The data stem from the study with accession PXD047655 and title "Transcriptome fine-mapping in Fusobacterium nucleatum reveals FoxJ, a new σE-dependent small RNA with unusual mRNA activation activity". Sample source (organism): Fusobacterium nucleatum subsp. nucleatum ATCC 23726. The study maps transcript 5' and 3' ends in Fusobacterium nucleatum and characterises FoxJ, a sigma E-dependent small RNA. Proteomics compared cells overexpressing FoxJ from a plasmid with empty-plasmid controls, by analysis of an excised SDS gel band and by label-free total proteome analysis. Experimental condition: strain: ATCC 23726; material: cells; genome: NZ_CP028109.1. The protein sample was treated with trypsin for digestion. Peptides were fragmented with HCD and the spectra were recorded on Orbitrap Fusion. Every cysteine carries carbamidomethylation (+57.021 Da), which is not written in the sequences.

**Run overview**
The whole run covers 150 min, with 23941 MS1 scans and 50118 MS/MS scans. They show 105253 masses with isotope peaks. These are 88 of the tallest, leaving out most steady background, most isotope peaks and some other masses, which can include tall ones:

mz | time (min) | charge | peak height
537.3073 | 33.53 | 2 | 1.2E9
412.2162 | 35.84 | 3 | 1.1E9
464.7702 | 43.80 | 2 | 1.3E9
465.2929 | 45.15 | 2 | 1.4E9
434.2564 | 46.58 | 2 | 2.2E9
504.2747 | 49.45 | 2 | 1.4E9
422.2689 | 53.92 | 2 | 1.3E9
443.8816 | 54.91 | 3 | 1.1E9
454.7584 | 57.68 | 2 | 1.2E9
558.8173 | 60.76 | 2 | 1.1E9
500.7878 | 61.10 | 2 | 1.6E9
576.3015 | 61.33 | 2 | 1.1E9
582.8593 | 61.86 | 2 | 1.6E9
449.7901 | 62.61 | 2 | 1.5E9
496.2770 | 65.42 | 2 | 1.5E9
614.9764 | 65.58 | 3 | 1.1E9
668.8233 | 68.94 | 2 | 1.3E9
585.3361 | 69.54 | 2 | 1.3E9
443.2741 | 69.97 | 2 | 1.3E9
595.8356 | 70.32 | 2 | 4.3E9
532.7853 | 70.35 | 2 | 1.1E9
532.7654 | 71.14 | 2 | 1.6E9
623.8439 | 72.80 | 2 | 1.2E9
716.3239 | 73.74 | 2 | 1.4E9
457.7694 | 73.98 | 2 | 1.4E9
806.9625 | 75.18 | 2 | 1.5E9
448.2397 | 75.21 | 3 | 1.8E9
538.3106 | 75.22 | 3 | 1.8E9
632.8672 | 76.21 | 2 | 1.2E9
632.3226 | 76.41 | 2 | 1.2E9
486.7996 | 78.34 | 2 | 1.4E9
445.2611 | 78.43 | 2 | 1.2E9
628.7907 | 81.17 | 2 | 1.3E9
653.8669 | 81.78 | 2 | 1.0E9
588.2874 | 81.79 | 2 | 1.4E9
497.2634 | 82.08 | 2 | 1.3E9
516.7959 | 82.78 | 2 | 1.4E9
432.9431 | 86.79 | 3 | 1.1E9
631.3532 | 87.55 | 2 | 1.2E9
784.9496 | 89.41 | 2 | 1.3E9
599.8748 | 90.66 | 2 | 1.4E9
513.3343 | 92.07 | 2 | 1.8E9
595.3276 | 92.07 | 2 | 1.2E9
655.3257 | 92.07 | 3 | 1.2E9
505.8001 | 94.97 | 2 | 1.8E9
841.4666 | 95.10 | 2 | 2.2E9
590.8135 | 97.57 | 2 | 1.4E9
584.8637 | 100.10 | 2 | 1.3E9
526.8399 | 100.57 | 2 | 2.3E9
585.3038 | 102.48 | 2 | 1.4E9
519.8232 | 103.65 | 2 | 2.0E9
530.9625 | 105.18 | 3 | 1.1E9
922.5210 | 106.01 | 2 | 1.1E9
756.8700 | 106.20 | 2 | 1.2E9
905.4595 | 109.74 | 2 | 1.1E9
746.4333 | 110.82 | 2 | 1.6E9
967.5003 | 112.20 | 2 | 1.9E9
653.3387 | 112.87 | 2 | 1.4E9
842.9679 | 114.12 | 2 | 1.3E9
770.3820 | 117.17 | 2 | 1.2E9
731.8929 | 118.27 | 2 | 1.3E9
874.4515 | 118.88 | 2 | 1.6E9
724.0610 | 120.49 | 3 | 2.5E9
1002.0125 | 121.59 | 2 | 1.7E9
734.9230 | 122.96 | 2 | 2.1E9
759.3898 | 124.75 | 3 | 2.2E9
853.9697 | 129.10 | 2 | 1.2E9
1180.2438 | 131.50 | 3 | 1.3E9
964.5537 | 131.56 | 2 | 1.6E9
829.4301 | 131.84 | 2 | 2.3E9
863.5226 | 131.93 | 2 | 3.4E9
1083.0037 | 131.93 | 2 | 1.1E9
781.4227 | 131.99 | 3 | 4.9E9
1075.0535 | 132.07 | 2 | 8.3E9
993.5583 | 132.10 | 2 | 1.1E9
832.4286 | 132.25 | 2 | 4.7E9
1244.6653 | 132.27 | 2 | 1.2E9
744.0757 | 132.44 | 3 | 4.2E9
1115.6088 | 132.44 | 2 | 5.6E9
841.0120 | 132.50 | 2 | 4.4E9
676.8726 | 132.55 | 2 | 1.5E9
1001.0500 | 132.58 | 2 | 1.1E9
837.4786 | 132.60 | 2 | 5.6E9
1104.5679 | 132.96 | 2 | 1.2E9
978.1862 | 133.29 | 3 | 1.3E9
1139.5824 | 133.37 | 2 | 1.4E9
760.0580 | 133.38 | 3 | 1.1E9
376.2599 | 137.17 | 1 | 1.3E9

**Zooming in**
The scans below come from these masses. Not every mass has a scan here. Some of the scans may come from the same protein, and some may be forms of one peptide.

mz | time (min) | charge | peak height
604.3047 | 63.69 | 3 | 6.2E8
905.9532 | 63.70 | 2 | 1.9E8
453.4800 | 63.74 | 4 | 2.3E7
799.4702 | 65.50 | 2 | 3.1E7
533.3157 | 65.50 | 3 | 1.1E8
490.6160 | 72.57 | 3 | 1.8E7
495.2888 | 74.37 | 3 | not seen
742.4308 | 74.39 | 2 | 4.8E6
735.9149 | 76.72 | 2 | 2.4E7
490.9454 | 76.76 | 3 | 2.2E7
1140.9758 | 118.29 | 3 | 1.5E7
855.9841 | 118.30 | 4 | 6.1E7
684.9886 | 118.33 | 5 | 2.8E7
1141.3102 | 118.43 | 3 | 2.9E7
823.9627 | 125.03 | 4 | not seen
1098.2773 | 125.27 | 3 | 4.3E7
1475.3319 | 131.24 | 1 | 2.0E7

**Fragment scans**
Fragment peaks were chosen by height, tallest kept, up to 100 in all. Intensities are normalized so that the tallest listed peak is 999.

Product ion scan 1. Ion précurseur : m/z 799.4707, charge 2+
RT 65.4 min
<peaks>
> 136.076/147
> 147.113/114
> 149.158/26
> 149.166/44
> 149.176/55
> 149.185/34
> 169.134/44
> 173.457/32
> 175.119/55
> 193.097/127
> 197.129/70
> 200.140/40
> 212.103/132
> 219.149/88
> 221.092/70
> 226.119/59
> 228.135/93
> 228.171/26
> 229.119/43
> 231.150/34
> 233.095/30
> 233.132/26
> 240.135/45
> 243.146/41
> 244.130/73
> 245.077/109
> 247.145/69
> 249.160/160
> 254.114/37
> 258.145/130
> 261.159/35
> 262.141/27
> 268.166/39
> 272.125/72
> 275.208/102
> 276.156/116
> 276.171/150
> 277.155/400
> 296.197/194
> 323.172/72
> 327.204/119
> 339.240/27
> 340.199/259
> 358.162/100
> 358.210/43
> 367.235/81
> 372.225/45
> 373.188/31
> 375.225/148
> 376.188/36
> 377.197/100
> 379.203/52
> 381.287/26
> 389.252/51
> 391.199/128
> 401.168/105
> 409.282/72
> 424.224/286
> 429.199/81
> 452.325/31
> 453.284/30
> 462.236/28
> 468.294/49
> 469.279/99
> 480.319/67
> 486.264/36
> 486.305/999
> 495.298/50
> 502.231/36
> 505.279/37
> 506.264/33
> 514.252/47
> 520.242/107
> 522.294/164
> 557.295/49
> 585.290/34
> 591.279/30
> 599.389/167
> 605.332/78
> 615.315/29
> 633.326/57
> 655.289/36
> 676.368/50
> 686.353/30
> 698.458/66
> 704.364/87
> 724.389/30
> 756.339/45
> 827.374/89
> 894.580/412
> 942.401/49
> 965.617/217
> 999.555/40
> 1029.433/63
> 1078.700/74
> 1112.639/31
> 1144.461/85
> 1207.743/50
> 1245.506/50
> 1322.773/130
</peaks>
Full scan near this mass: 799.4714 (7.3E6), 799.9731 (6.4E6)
Peak identities:
147.113,y1 +K
275.208,y2 +K
389.252,y3 +N
486.305,y4 +P
599.389,y5 +I
698.458,y6 +V
894.580,y8 +PV
965.617,y9 +A
1078.700,y10 +I
1207.743,y11 +E
1322.773,y12 +D
276.171,b2 +FK
391.199,b3 +D
520.242,b4 +E
633.326,b5 +I
704.364,b6 +A
999.555,b9 +PVV
1112.639,b10 +I
372.225,y3-NH3
468.294,y4-H2O
469.279,y4-NH3
373.188,b3-H2O
502.231,b4-H2O
615.315,b5-H2O
686.353,b6-H2O
605.332,a5
676.368,a6
268.166,int. APV
296.197,int. PVV
340.199,int. PNK
358.162,int. DEI
367.235,int. APVV
409.282,int. PVVI
429.199,int. DEIA
453.284,int. IPNK
Candidates:
1. FKDEIAPVVIPNKK | 0.99

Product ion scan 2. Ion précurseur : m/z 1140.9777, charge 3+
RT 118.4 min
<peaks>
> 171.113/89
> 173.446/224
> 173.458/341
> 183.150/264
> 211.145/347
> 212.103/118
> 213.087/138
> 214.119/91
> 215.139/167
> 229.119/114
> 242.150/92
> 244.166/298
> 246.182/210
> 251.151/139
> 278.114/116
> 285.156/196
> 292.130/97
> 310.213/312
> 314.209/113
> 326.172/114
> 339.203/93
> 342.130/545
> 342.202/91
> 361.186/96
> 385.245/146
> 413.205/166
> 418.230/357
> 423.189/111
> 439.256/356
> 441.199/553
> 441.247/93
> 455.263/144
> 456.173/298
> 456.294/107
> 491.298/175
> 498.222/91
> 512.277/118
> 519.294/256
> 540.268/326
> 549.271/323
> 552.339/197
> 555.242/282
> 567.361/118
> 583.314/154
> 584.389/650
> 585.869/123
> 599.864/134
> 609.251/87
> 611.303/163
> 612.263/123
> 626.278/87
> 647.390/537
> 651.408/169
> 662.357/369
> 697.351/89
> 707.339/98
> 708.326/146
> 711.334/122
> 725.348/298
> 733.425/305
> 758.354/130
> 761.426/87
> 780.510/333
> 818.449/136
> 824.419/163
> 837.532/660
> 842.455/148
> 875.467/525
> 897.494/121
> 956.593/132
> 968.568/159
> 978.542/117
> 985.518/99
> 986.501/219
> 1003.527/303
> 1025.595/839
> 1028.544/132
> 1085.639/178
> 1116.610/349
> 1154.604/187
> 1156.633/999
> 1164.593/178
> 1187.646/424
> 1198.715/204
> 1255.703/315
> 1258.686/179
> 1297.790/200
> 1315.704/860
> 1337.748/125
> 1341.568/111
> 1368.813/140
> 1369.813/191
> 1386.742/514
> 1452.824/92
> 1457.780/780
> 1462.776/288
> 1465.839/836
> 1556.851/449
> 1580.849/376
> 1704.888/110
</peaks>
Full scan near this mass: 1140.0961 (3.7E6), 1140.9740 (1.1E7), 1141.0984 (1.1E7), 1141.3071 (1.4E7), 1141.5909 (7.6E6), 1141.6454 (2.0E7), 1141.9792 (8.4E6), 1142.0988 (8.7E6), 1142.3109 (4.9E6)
Peak identities:
584.389,y5
780.510,y7 +PV
837.532,y8 +G
968.568,y9 +M
1025.595,y10 +G
1156.633,y11 +M
1255.703,y12 +V
1465.839,y14 +PL
733.425,y14++
897.494,y18++
519.294,b4
647.390,b5 +K
956.593,b8 +PLV
1085.639,b9 +E
1198.715,b10 +I
599.864,b10++
1297.790,b11 +V
978.542,b19++
567.361,y5-NH3
491.298,a4
214.119,int. GGV
310.213,int. PLV
326.172,int. DPL
342.202,int. LVE
385.245,int. IVAT
439.256,int. PLVE
552.339,int. PLVEI
651.408,int. PLVEIV
Candidates:
1. KYNLKPLVEIVATGTGGVDPLVMGMGPVPAIRK | 0.99

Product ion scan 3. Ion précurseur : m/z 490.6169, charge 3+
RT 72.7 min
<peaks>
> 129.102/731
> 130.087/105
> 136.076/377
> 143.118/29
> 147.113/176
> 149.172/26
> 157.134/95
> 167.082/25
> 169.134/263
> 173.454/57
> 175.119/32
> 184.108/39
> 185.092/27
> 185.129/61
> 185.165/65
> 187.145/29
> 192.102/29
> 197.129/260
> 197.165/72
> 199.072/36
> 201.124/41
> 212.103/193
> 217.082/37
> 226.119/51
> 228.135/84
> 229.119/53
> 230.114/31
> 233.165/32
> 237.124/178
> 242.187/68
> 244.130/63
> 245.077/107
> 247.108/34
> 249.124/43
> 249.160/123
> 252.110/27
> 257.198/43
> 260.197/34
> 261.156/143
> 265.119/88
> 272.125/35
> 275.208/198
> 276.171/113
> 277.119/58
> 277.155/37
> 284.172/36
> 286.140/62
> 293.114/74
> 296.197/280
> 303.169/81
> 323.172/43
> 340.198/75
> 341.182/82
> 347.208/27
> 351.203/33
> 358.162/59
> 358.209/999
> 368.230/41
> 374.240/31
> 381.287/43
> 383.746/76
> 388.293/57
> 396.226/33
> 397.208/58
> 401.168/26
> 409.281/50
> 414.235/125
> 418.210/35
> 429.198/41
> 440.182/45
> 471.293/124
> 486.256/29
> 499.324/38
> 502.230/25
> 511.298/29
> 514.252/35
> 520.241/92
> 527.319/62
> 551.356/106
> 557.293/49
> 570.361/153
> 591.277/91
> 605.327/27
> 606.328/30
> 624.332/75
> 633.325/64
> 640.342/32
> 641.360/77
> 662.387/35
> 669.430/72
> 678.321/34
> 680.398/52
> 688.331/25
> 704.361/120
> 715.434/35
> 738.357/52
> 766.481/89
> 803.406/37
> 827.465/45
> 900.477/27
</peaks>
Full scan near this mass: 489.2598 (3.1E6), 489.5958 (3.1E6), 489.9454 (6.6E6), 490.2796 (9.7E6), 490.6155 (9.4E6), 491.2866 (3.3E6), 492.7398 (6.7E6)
Against scan 1, the neutral mass is about 128.10 Da lighter. The peaks in common include that scan's b2, b4, b5, b6 and y1. Shifted by that mass: that scan's y3 to 261.156 (y2 here), y4 to 358.209 (y3 here), y5 to 471.293 (y4 here), y6 to 570.361 (y5 here), y8 to 766.481 (y7 here).
Peak identities:
147.113,y1 +K
261.156,y2 +N
358.209,y3 +P
471.293,y4 +I
570.361,y5 +V
669.430,y6 +V
766.481,y7 +P
383.746,y7++
276.171,b2 +FK
520.241,b4 +DE
633.325,b5 +I
704.361,b6 +A
900.477,b8 +PV
129.102,y1-H2O
130.087,y1-NH3
244.130,y2-NH3
340.198,y3-H2O
341.182,y3-NH3
502.230,b4-H2O
252.110,b4-NH3++
605.327,a5
296.197,int. PVV
358.162,int. DEI
409.281,int. PVVI
429.198,int. DEIA
486.256,int. KDEI
Candidates:
1. FKDEIAPVVIPNK | 0.99
Probable co-eluting peptide: KIGDLNFEYIKK [z=3] - b2 242.187, y2 275.208, y3 388.293, b4 414.235, b5 527.319, y4 551.356, b6 641.360, y5 680.398, y6 827.465

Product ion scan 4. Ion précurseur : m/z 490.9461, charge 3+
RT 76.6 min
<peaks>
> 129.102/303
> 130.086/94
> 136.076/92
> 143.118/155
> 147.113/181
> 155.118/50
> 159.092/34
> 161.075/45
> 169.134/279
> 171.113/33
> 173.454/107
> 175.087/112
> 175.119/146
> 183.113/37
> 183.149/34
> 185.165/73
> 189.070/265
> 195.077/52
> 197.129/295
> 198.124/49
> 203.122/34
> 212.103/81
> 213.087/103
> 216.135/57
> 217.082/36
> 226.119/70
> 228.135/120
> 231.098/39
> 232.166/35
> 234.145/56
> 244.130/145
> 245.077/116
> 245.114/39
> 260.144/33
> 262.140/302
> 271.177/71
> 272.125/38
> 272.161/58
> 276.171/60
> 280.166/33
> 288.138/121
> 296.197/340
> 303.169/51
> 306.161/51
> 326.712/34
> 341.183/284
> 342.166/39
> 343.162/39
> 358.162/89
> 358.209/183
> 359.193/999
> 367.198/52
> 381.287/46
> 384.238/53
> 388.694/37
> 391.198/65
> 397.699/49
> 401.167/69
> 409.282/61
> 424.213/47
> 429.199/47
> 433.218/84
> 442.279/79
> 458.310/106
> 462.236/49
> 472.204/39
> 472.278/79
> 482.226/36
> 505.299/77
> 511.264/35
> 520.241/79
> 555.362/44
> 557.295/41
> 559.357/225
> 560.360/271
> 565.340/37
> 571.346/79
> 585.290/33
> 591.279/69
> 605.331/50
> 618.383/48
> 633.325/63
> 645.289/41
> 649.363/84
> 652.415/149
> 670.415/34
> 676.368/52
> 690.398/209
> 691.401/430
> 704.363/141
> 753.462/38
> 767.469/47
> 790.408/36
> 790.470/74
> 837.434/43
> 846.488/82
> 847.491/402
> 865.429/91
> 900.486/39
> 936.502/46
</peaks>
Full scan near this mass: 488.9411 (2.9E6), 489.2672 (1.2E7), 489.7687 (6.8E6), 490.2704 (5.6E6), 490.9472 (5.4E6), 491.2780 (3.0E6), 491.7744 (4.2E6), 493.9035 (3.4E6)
Relative to scan 3, the neutral mass is about 0.99 Da heavier. Recurring here: that scan's b2, b4, b5, b6, b8 and y1. Moved by the same mass: that scan's y2 to 262.140, y3 to 359.193, y4 to 472.278, y5 to 571.346, y6 to 670.415.
Peak identities:
147.113,y1 +K
262.140,y2 +N[Deamidated]
359.193,y3 +P
472.278,y4 +I
571.346,y5 +V
670.415,y6 +V
767.469,y7 +P
384.238,y7++
276.171,b2 +FK
391.198,b3 +D
520.241,b4 +E
633.325,b5 +I
704.363,b6 +A
900.486,b8 +PV
129.102,y1-H2O
130.086,y1-NH3
244.130,y2-H2O
245.114,y2-NH3
341.183,y3-H2O
342.166,y3-NH3
605.331,a5
676.368,a6
296.197,int. PVV
358.162,int. DEI
409.282,int. PVVI
429.199,int. DEIA
Candidates:
1. FKDEIAPVVIPN[Deamidated]K | 0.99

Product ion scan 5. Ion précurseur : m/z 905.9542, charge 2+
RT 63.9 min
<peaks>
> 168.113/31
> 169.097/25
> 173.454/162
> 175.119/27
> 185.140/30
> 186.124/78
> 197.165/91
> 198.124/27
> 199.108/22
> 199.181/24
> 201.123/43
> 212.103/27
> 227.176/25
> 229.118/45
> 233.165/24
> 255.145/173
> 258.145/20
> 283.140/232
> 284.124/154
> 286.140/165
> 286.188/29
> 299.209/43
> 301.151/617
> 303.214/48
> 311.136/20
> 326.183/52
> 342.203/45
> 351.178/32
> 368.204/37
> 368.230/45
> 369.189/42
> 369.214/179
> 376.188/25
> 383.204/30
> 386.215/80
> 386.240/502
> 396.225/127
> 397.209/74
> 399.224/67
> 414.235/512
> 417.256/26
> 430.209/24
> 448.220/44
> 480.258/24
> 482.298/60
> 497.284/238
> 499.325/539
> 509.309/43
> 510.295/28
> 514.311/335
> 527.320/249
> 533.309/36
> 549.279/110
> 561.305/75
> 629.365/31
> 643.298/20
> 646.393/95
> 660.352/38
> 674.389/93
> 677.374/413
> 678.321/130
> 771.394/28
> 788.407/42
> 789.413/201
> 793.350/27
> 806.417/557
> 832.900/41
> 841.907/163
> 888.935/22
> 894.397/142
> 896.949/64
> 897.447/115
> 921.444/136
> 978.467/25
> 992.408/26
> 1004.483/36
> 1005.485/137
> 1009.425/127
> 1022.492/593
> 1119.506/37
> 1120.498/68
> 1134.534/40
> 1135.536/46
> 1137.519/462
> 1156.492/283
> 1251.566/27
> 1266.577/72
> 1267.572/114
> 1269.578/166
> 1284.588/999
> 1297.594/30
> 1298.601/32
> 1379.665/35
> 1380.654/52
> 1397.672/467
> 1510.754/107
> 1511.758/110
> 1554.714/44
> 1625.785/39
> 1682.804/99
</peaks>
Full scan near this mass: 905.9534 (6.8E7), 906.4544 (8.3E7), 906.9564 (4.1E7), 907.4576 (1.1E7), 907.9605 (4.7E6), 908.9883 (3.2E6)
Peak identities:
303.214,y2 +RK
417.256,y3 +N
514.311,y4 +P
677.374,y5 +Y
806.417,y6 +E
921.444,y7 +D
1022.492,y8 +T
1137.519,y9 +D
1284.588,y10 +F
1397.672,y11 +I
1510.754,y12 +I
1625.785,y13 +D
1682.804,y14 +G
841.907,y14++
186.124,b2 +KG
301.151,b3 +D
414.235,b4 +I
527.320,b5 +I
674.389,b6 +F
789.413,b7 +D
1005.485,b9 +TD
1134.534,b10 +E
1297.594,b11 +Y
832.900,b14++ +PNR
286.188,y2-NH3
497.284,y4-NH3
660.352,y5-NH3
788.407,y6-H2O
1004.483,y8-H2O
1119.506,y9-H2O
1120.498,y9-NH3
1266.577,y10-H2O
1267.572,y10-NH3
1379.665,y11-H2O
1380.654,y11-NH3
168.113,b2-H2O
169.097,b2-NH3
283.140,b3-H2O
284.124,b3-NH3
396.225,b4-H2O
397.209,b4-NH3
509.309,b5-H2O
510.295,b5-NH3
386.240,a4
499.325,a5
646.393,a6
896.949,parent-H2O++
897.447,parent-NH3++
199.181,int. II-CO
201.123,int. DI-CO
212.103,int. PN
227.176,int. II
229.118,int. DI
286.140,int. GDI
342.203,int. DII
368.204,int. PNR
376.188,int. IFD
399.224,int. GDII
1135.536,b10 iso1
1298.601,b11 iso1
1511.758,y12 iso1
Candidates:
1. KGDIIFDTDEYPNRK | 0.99

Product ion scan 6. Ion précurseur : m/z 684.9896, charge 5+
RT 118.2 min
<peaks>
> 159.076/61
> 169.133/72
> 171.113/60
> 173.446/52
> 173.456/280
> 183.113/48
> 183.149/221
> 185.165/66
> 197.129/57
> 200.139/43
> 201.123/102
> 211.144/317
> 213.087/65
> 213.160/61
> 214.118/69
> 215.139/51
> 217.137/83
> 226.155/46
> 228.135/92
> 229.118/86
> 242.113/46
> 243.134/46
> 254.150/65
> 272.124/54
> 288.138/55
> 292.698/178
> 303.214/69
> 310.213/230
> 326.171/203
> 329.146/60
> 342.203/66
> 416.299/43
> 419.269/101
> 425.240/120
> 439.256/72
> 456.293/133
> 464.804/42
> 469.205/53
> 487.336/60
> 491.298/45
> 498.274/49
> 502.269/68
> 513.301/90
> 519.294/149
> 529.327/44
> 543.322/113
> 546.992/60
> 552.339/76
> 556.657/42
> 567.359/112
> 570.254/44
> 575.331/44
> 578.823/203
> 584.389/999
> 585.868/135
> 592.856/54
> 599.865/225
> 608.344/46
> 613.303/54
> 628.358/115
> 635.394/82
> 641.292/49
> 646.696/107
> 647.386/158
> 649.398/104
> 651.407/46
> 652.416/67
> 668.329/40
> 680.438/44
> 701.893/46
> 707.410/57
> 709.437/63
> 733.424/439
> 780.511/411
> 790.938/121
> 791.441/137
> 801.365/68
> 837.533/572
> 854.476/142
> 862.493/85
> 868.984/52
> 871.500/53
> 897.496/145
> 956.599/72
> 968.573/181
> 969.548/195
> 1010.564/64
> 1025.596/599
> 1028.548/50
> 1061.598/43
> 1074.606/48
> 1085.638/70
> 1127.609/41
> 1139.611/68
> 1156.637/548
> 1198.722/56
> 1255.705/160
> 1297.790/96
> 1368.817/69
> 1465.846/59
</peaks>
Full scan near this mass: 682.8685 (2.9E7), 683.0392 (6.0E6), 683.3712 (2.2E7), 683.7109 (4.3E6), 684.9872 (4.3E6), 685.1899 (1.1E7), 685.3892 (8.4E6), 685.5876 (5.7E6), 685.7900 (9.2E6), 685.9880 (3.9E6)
The same neutral mass as scan 2, at another charge and at about the same time. Recurring here: that scan's y8, y9, y10, y11, y12, y14, y14++ and y18++.
Peak identities:
303.214,y2 +RK
416.299,y3 +I
487.336,y4 +A
584.389,y5 +P
292.698,y5++
780.511,y7 +PV
837.533,y8 +G
419.269,y8++
968.573,y9 +M
1025.596,y10 +G
513.301,y10++
1156.637,y11 +M
578.823,y11++
1255.705,y12 +V
628.358,y12++
1465.846,y14 +PL
733.424,y14++
790.938,y15++ +D
868.984,y17++ +GV
897.496,y18++ +G
519.294,b4
647.386,b5 +K
956.599,b8 +PLV
1085.638,b9 +E
543.322,b9++
1198.722,b10 +I
599.865,b10++
1297.790,b11 +V
649.398,b11++
1368.817,b12 +A
871.500,b17++
200.139,y3-NH3++
567.359,y5-NH3
1139.611,y11-NH3
502.269,b4-NH3
862.493,b17-H2O++
969.548,b19-H2O++
1074.606,b21-H2O++
491.298,a4
159.076,int. TG
169.133,int. PV-CO
171.113,int. VA
183.149,int. PL-CO
185.165,int. LV-CO
197.129,int. PV
201.123,int. VE-CO
211.144,int. PL
213.087,int. DP
213.160,int. LV
214.118,int. GGV
215.139,int. EI-CO
226.155,int. KP
228.135,int. NL
229.118,int. VE
243.134,int. EI
254.150,int. GPV
272.124,int. GVD
288.138,int. VMG
310.213,int. PLV
326.171,int. DPL
329.146,int. GGVD
342.203,int. LVE
425.240,int. VDPL
439.256,int. PLVE
498.274,int. PLVMG
552.339,int. PLVEI
651.407,int. PLVEIV
791.441,y15++ iso1
Candidates:
1. KYNLKPLVEIVATGTGGVDPLVMGMGPVPAIRK | 0.99

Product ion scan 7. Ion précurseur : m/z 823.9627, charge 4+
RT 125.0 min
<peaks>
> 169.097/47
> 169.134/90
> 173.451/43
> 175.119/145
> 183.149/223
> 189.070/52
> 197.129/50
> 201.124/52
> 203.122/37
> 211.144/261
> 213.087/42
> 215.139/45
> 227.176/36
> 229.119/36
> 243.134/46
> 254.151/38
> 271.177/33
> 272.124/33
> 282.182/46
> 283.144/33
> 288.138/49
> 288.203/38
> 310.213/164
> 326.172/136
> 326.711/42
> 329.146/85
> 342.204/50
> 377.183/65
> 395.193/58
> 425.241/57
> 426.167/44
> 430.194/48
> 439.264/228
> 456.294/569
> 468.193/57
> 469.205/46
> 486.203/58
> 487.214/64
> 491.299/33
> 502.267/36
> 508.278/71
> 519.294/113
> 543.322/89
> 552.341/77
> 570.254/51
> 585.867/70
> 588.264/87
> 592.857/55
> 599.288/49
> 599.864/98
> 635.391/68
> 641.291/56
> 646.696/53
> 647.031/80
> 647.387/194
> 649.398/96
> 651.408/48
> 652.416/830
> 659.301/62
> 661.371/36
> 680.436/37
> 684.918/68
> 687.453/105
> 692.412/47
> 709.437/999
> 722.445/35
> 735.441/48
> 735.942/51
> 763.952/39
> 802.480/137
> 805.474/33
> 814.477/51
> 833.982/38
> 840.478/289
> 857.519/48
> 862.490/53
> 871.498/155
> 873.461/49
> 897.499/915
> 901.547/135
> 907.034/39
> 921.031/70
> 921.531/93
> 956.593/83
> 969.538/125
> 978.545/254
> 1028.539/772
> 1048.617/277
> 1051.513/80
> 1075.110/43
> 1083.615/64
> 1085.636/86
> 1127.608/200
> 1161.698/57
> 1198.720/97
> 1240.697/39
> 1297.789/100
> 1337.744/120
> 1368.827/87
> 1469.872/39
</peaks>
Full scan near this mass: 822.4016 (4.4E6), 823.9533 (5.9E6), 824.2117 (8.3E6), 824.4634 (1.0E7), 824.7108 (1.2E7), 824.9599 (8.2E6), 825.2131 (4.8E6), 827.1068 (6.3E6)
Against scan 2, the neutral mass is about 128.09 Da lighter. Shared peaks include scan 2's b4, b5, b8, b9, b10, b10++, b11 and b19++. Moved by the same mass: that scan's y5 to 456.294 (y4 here), y7 to 652.416 (y6 here), y8 to 709.437 (y7 here), y9 to 840.478 (y8 here), y10 to 897.499 (y9 here).
Peak identities:
175.119,y1 +R
288.203,y2 +I
456.294,y4 +PA
652.416,y6 +PV
326.711,y6++
709.437,y7 +G
840.478,y8 +M
897.499,y9 +G
1028.539,y10 +M
1127.608,y11 +V
1240.697,y12 +L
1337.744,y13 +P
519.294,b4
647.387,b5 +K
857.519,b7 +PL
956.593,b8 +V
1085.636,b9 +E
543.322,b9++
1198.720,b10 +I
599.864,b10++
1297.789,b11 +V
649.398,b11++
1368.827,b12 +A
684.918,b12++
1469.872,b13 +T
735.441,b13++
763.952,b14++ +G
814.477,b15++ +T
871.498,b17++ +GG
921.031,b18++ +V
978.545,b19++ +D
1083.615,b21++ +PL
271.177,y2-NH3
439.264,y4-NH3
635.391,y6-NH3
692.412,y7-NH3
502.267,b4-NH3
805.474,b15-H2O++
833.982,b16-H2O++
862.490,b17-H2O++
969.538,b19-H2O++
1075.110,b21-NH3++
491.299,a4
169.097,int. PA
169.134,int. PV-CO
183.149,int. PL-CO
189.070,int. MG
197.129,int. PV
201.124,int. VE-CO
211.144,int. PL
213.087,int. DP
215.139,int. EI-CO
229.119,int. VE
243.134,int. EI
254.151,int. GPV
272.124,int. GVD
282.182,int. PAI
288.138,int. VMG
310.213,int. PLV
326.172,int. DPL
329.146,int. GGVD
342.204,int. LVE
425.241,int. VDPL
552.341,int. PLVEI
651.408,int. PLVEIV
735.942,b13++ iso1
921.531,b18++ iso1
Candidates:
1. KYNLKPLVEIVATGTGGVDPLVMGMGPVPAIR | 0.99

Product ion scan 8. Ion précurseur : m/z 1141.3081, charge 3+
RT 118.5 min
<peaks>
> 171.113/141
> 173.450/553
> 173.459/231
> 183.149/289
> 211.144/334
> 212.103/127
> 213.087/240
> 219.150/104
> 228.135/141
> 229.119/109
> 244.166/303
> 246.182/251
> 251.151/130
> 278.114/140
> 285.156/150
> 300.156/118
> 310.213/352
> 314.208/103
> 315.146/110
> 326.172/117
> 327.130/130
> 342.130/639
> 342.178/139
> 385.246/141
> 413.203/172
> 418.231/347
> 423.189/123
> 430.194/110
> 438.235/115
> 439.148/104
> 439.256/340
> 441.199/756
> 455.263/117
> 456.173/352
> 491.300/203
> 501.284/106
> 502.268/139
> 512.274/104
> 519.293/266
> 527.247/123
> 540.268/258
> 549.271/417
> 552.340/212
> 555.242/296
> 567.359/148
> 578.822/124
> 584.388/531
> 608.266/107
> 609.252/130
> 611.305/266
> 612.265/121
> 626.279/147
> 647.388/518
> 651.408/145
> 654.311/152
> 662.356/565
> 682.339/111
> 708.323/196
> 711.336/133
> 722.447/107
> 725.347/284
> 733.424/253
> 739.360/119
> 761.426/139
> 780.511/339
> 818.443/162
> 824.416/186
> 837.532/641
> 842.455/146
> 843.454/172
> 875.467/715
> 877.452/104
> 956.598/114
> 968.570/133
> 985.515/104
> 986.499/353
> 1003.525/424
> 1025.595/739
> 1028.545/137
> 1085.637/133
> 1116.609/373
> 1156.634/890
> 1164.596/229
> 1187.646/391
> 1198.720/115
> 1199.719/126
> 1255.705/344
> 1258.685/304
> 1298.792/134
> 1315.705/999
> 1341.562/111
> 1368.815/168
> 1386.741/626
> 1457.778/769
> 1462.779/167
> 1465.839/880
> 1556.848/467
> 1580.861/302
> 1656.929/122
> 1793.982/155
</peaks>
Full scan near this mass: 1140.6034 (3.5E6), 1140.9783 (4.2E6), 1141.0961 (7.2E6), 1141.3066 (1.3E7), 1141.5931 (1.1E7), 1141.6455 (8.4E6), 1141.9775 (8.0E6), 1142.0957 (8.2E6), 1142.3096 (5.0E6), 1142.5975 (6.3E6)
Peak identities:
584.388,y5
780.511,y7 +PV
837.532,y8 +G
968.570,y9 +M
1025.595,y10 +G
1156.634,y11 +M
578.822,y11++
1255.705,y12 +V
1465.839,y14 +PL
733.424,y14++
1580.861,y15 +D
1793.982,y18 +GGV
519.293,b4
647.388,b5 +K
956.598,b8 +PLV
1085.637,b9 +E
1198.720,b10 +I
1368.815,b12 +VA
567.359,y5-NH3
501.284,b4-H2O
502.268,b4-NH3
491.300,a4
310.213,int. PLV
326.172,int. DPL
385.246,int. IVAT
439.256,int. PLVE
552.340,int. PLVEI
651.408,int. PLVEIV
1199.719,b10 iso1
Candidates:
1. KYNLKPLVEIVATGTGGVDPLVMGMGPVPAIRK at M+1 | 0.99

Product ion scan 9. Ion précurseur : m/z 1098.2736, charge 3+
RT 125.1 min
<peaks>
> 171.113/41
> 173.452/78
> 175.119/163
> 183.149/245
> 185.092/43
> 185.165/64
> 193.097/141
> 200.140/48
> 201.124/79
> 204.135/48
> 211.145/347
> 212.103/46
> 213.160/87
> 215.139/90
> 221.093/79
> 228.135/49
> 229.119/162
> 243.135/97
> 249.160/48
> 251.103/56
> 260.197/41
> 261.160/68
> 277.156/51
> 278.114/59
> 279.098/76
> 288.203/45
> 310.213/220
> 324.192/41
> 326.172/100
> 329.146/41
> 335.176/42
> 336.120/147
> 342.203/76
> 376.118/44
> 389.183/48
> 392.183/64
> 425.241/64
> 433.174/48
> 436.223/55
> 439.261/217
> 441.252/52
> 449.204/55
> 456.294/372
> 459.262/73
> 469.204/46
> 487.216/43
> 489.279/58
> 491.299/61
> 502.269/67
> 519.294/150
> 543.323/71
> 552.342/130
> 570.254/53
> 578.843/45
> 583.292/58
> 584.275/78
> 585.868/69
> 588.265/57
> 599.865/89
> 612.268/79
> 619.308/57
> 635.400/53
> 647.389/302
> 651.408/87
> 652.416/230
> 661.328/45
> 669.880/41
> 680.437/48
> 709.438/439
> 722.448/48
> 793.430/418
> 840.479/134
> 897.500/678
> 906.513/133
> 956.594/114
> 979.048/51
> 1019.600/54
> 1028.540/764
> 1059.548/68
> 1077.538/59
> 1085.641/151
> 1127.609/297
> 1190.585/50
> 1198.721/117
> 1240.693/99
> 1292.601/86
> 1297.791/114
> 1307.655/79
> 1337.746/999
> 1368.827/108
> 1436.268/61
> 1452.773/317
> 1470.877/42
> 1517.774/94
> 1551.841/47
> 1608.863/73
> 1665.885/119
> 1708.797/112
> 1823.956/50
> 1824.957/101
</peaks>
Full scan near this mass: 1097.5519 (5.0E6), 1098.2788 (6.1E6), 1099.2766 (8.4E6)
Same neutral mass as scan 7, in a different charge state and at about the same time. Recurring here: that scan's y6, y7, y8, y9, y10, y11, y12 and y13.
Peak identities:
175.119,y1 +R
288.203,y2 +I
456.294,y4 +PA
652.416,y6 +PV
709.438,y7 +G
840.479,y8 +M
897.500,y9 +G
1028.540,y10 +M
1127.609,y11 +V
1240.693,y12 +L
1337.746,y13 +P
1452.773,y14 +D
1551.841,y15 +V
1608.863,y16 +G
1665.885,y17 +G
1823.956,y19 +GT
519.294,b4
647.389,b5 +K
956.594,b8 +PLV
1085.641,b9 +E
543.323,b9++
1198.721,b10 +I
599.865,b10++
1297.791,b11 +V
1368.827,b12 +A
389.183,b3-NH3
502.269,b4-NH3
491.299,a4
171.113,int. VA
183.149,int. PL-CO
185.165,int. LV-CO
200.140,int. NL-CO
201.124,int. VE-CO
211.145,int. PL
213.160,int. LV
215.139,int. EI-CO
228.135,int. NL
229.119,int. VE
243.135,int. EI
278.114,int. YN
310.213,int. PLV
324.192,int. LVE-H2O
326.172,int. DPL
329.146,int. GGVD
342.203,int. LVE
425.241,int. VDPL
441.252,int. PLVM
552.342,int. PLVEI
651.408,int. PLVEIV
1824.957,y19 iso1
Candidates:
1. KYNLKPLVEIVATGTGGVDPLVMGMGPVPAIR | 0.99

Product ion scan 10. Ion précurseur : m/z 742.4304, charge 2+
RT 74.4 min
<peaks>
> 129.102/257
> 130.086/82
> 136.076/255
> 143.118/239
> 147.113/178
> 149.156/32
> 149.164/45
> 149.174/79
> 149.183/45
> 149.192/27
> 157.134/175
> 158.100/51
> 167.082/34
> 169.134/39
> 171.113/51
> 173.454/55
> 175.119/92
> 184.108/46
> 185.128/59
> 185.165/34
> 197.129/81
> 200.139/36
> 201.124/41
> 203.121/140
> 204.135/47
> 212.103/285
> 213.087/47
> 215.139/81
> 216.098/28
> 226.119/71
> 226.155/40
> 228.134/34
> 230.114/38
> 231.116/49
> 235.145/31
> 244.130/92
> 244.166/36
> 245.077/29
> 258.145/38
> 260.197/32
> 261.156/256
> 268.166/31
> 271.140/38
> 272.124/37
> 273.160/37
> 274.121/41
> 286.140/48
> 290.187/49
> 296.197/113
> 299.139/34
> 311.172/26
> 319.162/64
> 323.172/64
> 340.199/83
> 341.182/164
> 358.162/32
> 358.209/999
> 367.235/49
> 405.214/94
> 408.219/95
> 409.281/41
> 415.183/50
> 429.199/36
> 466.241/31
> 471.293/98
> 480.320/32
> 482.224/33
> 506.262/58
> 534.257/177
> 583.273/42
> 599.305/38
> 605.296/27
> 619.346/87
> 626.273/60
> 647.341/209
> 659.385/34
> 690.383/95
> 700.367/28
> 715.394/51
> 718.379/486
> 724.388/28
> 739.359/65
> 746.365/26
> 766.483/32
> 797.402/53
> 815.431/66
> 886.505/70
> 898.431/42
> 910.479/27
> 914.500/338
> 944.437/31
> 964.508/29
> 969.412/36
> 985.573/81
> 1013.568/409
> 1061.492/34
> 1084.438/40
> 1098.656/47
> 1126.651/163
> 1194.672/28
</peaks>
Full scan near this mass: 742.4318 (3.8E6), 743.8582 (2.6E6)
Relative to scan 3, the neutral mass is about 14.02 Da heavier. Recurring here: scan 3's y1, y2, y3, y4 and y7. Moved by the same mass: that scan's b2 to 290.187, b4 to 534.257, b5 to 647.341, b6 to 718.379, b8 to 914.500.
Peak identities:
147.113,y1 +K
261.156,y2 +N
358.209,y3 +P
471.293,y4 +I
766.483,y7 +PVV
1194.672,y11
290.187,b2 +FK[Methyl]
405.214,b3 +D
534.257,b4 +E
647.341,b5 +I
718.379,b6 +A
815.431,b7 +P
408.219,b7++
914.500,b8 +V
1013.568,b9 +V
1126.651,b10 +I
129.102,y1-H2O
130.086,y1-NH3
244.130,y2-NH3
340.199,y3-H2O
341.182,y3-NH3
273.160,b2-NH3
700.367,b6-H2O
506.262,a4
619.346,a5
690.383,a6
886.505,a8
985.573,a9
1098.656,a10
157.134,int. IA-CO
169.134,int. PV-CO
184.108,int. PN-CO
185.128,int. IA
197.129,int. PV
212.103,int. PN
245.077,int. DE
258.145,int. K[Methyl]D
268.166,int. APV
296.197,int. PVV
358.162,int. DEI
367.235,int. APVV
409.281,int. PVVI
429.199,int. DEIA
Candidates:
1. FK[Methyl]DEIAPVVIPNK | 0.90

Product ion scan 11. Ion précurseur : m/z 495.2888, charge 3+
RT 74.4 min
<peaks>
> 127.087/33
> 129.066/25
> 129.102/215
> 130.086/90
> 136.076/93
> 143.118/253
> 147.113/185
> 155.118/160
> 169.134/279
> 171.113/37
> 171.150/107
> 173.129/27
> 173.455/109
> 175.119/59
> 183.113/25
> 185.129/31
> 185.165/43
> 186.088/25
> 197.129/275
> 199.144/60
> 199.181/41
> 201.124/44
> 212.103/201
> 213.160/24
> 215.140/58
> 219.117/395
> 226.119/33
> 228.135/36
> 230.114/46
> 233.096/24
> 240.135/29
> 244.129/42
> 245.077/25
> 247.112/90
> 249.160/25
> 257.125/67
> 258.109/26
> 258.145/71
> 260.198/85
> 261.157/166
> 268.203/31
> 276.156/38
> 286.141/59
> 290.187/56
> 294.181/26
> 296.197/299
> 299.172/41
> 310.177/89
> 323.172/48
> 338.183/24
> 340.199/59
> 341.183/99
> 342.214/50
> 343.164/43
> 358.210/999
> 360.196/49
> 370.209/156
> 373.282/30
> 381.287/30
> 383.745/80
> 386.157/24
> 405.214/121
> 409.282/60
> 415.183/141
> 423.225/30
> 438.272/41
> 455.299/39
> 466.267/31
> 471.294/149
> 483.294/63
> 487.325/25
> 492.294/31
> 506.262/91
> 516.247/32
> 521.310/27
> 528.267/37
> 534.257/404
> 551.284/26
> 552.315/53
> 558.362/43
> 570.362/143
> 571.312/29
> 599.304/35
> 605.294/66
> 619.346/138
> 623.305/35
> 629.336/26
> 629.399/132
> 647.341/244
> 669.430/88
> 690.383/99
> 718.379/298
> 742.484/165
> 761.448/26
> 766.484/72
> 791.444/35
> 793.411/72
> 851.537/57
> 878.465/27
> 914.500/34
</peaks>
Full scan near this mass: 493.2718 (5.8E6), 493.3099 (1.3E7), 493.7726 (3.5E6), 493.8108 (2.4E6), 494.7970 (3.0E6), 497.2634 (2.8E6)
The same neutral mass as scan 10, at another charge and at about the same time. The peaks in common include scan 10's b5, b6, b8, y1, y2, y3, y4 and y7.
Peak identities:
147.113,y1 +K
261.157,y2 +N
358.210,y3 +P
471.294,y4 +I
570.362,y5 +V
669.430,y6 +V
766.484,y7 +P
383.745,y7++
290.187,b2 +FK[Methyl]
405.214,b3 +D
534.257,b4 +E
647.341,b5 +I
718.379,b6 +A
914.500,b8 +PV
129.102,y1-H2O
130.086,y1-NH3
244.129,y2-NH3
340.199,y3-H2O
341.183,y3-NH3
516.247,b4-H2O
629.336,b5-H2O
506.262,a4
619.346,a5
690.383,a6
296.197,int. PVV
409.282,int. PVVI
Candidates:
1. FK[Methyl]DEIAPVVIPNK | 0.85

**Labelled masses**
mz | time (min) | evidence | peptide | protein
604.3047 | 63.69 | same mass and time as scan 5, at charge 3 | KGDIIFDTDEYPNRK | atoB
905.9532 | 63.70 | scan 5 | KGDIIFDTDEYPNRK | atoB
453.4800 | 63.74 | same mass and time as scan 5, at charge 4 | KGDIIFDTDEYPNRK | atoB
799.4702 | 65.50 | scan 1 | FKDEIAPVVIPNKK | atoB
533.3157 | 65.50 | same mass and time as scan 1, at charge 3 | FKDEIAPVVIPNKK | atoB
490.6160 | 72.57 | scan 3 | FKDEIAPVVIPNK | atoB
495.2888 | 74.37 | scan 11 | FK[Methyl]DEIAPVVIPNK | atoB
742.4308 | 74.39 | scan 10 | FK[Methyl]DEIAPVVIPNK | atoB
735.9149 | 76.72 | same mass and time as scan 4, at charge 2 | FKDEIAPVVIPN[Deamidated]K | atoB
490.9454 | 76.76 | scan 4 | FKDEIAPVVIPN[Deamidated]K | atoB
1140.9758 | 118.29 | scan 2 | KYNLKPLVEIVATGTGGVDPLVMGMGPVPAIRK | atoB
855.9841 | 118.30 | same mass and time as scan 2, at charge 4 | KYNLKPLVEIVATGTGGVDPLVMGMGPVPAIRK | atoB
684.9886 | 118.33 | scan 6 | KYNLKPLVEIVATGTGGVDPLVMGMGPVPAIRK | atoB
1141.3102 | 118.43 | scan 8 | KYNLKPLVEIVATGTGGVDPLVMGMGPVPAIRK at M+1 | atoB
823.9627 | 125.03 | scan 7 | KYNLKPLVEIVATGTGGVDPLVMGMGPVPAIR | atoB
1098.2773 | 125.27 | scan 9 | KYNLKPLVEIVATGTGGVDPLVMGMGPVPAIR | atoB
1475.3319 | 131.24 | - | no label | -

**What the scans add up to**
- Scans 1, 2, 3, 4, 5, 6, 7, 8, 9, 10 and 11: 5 peptides of Acetyl-CoA C-acetyltransferase (atoB, D5RE94). These scans cover residues 196-223 and 267-299 of its 402 residues.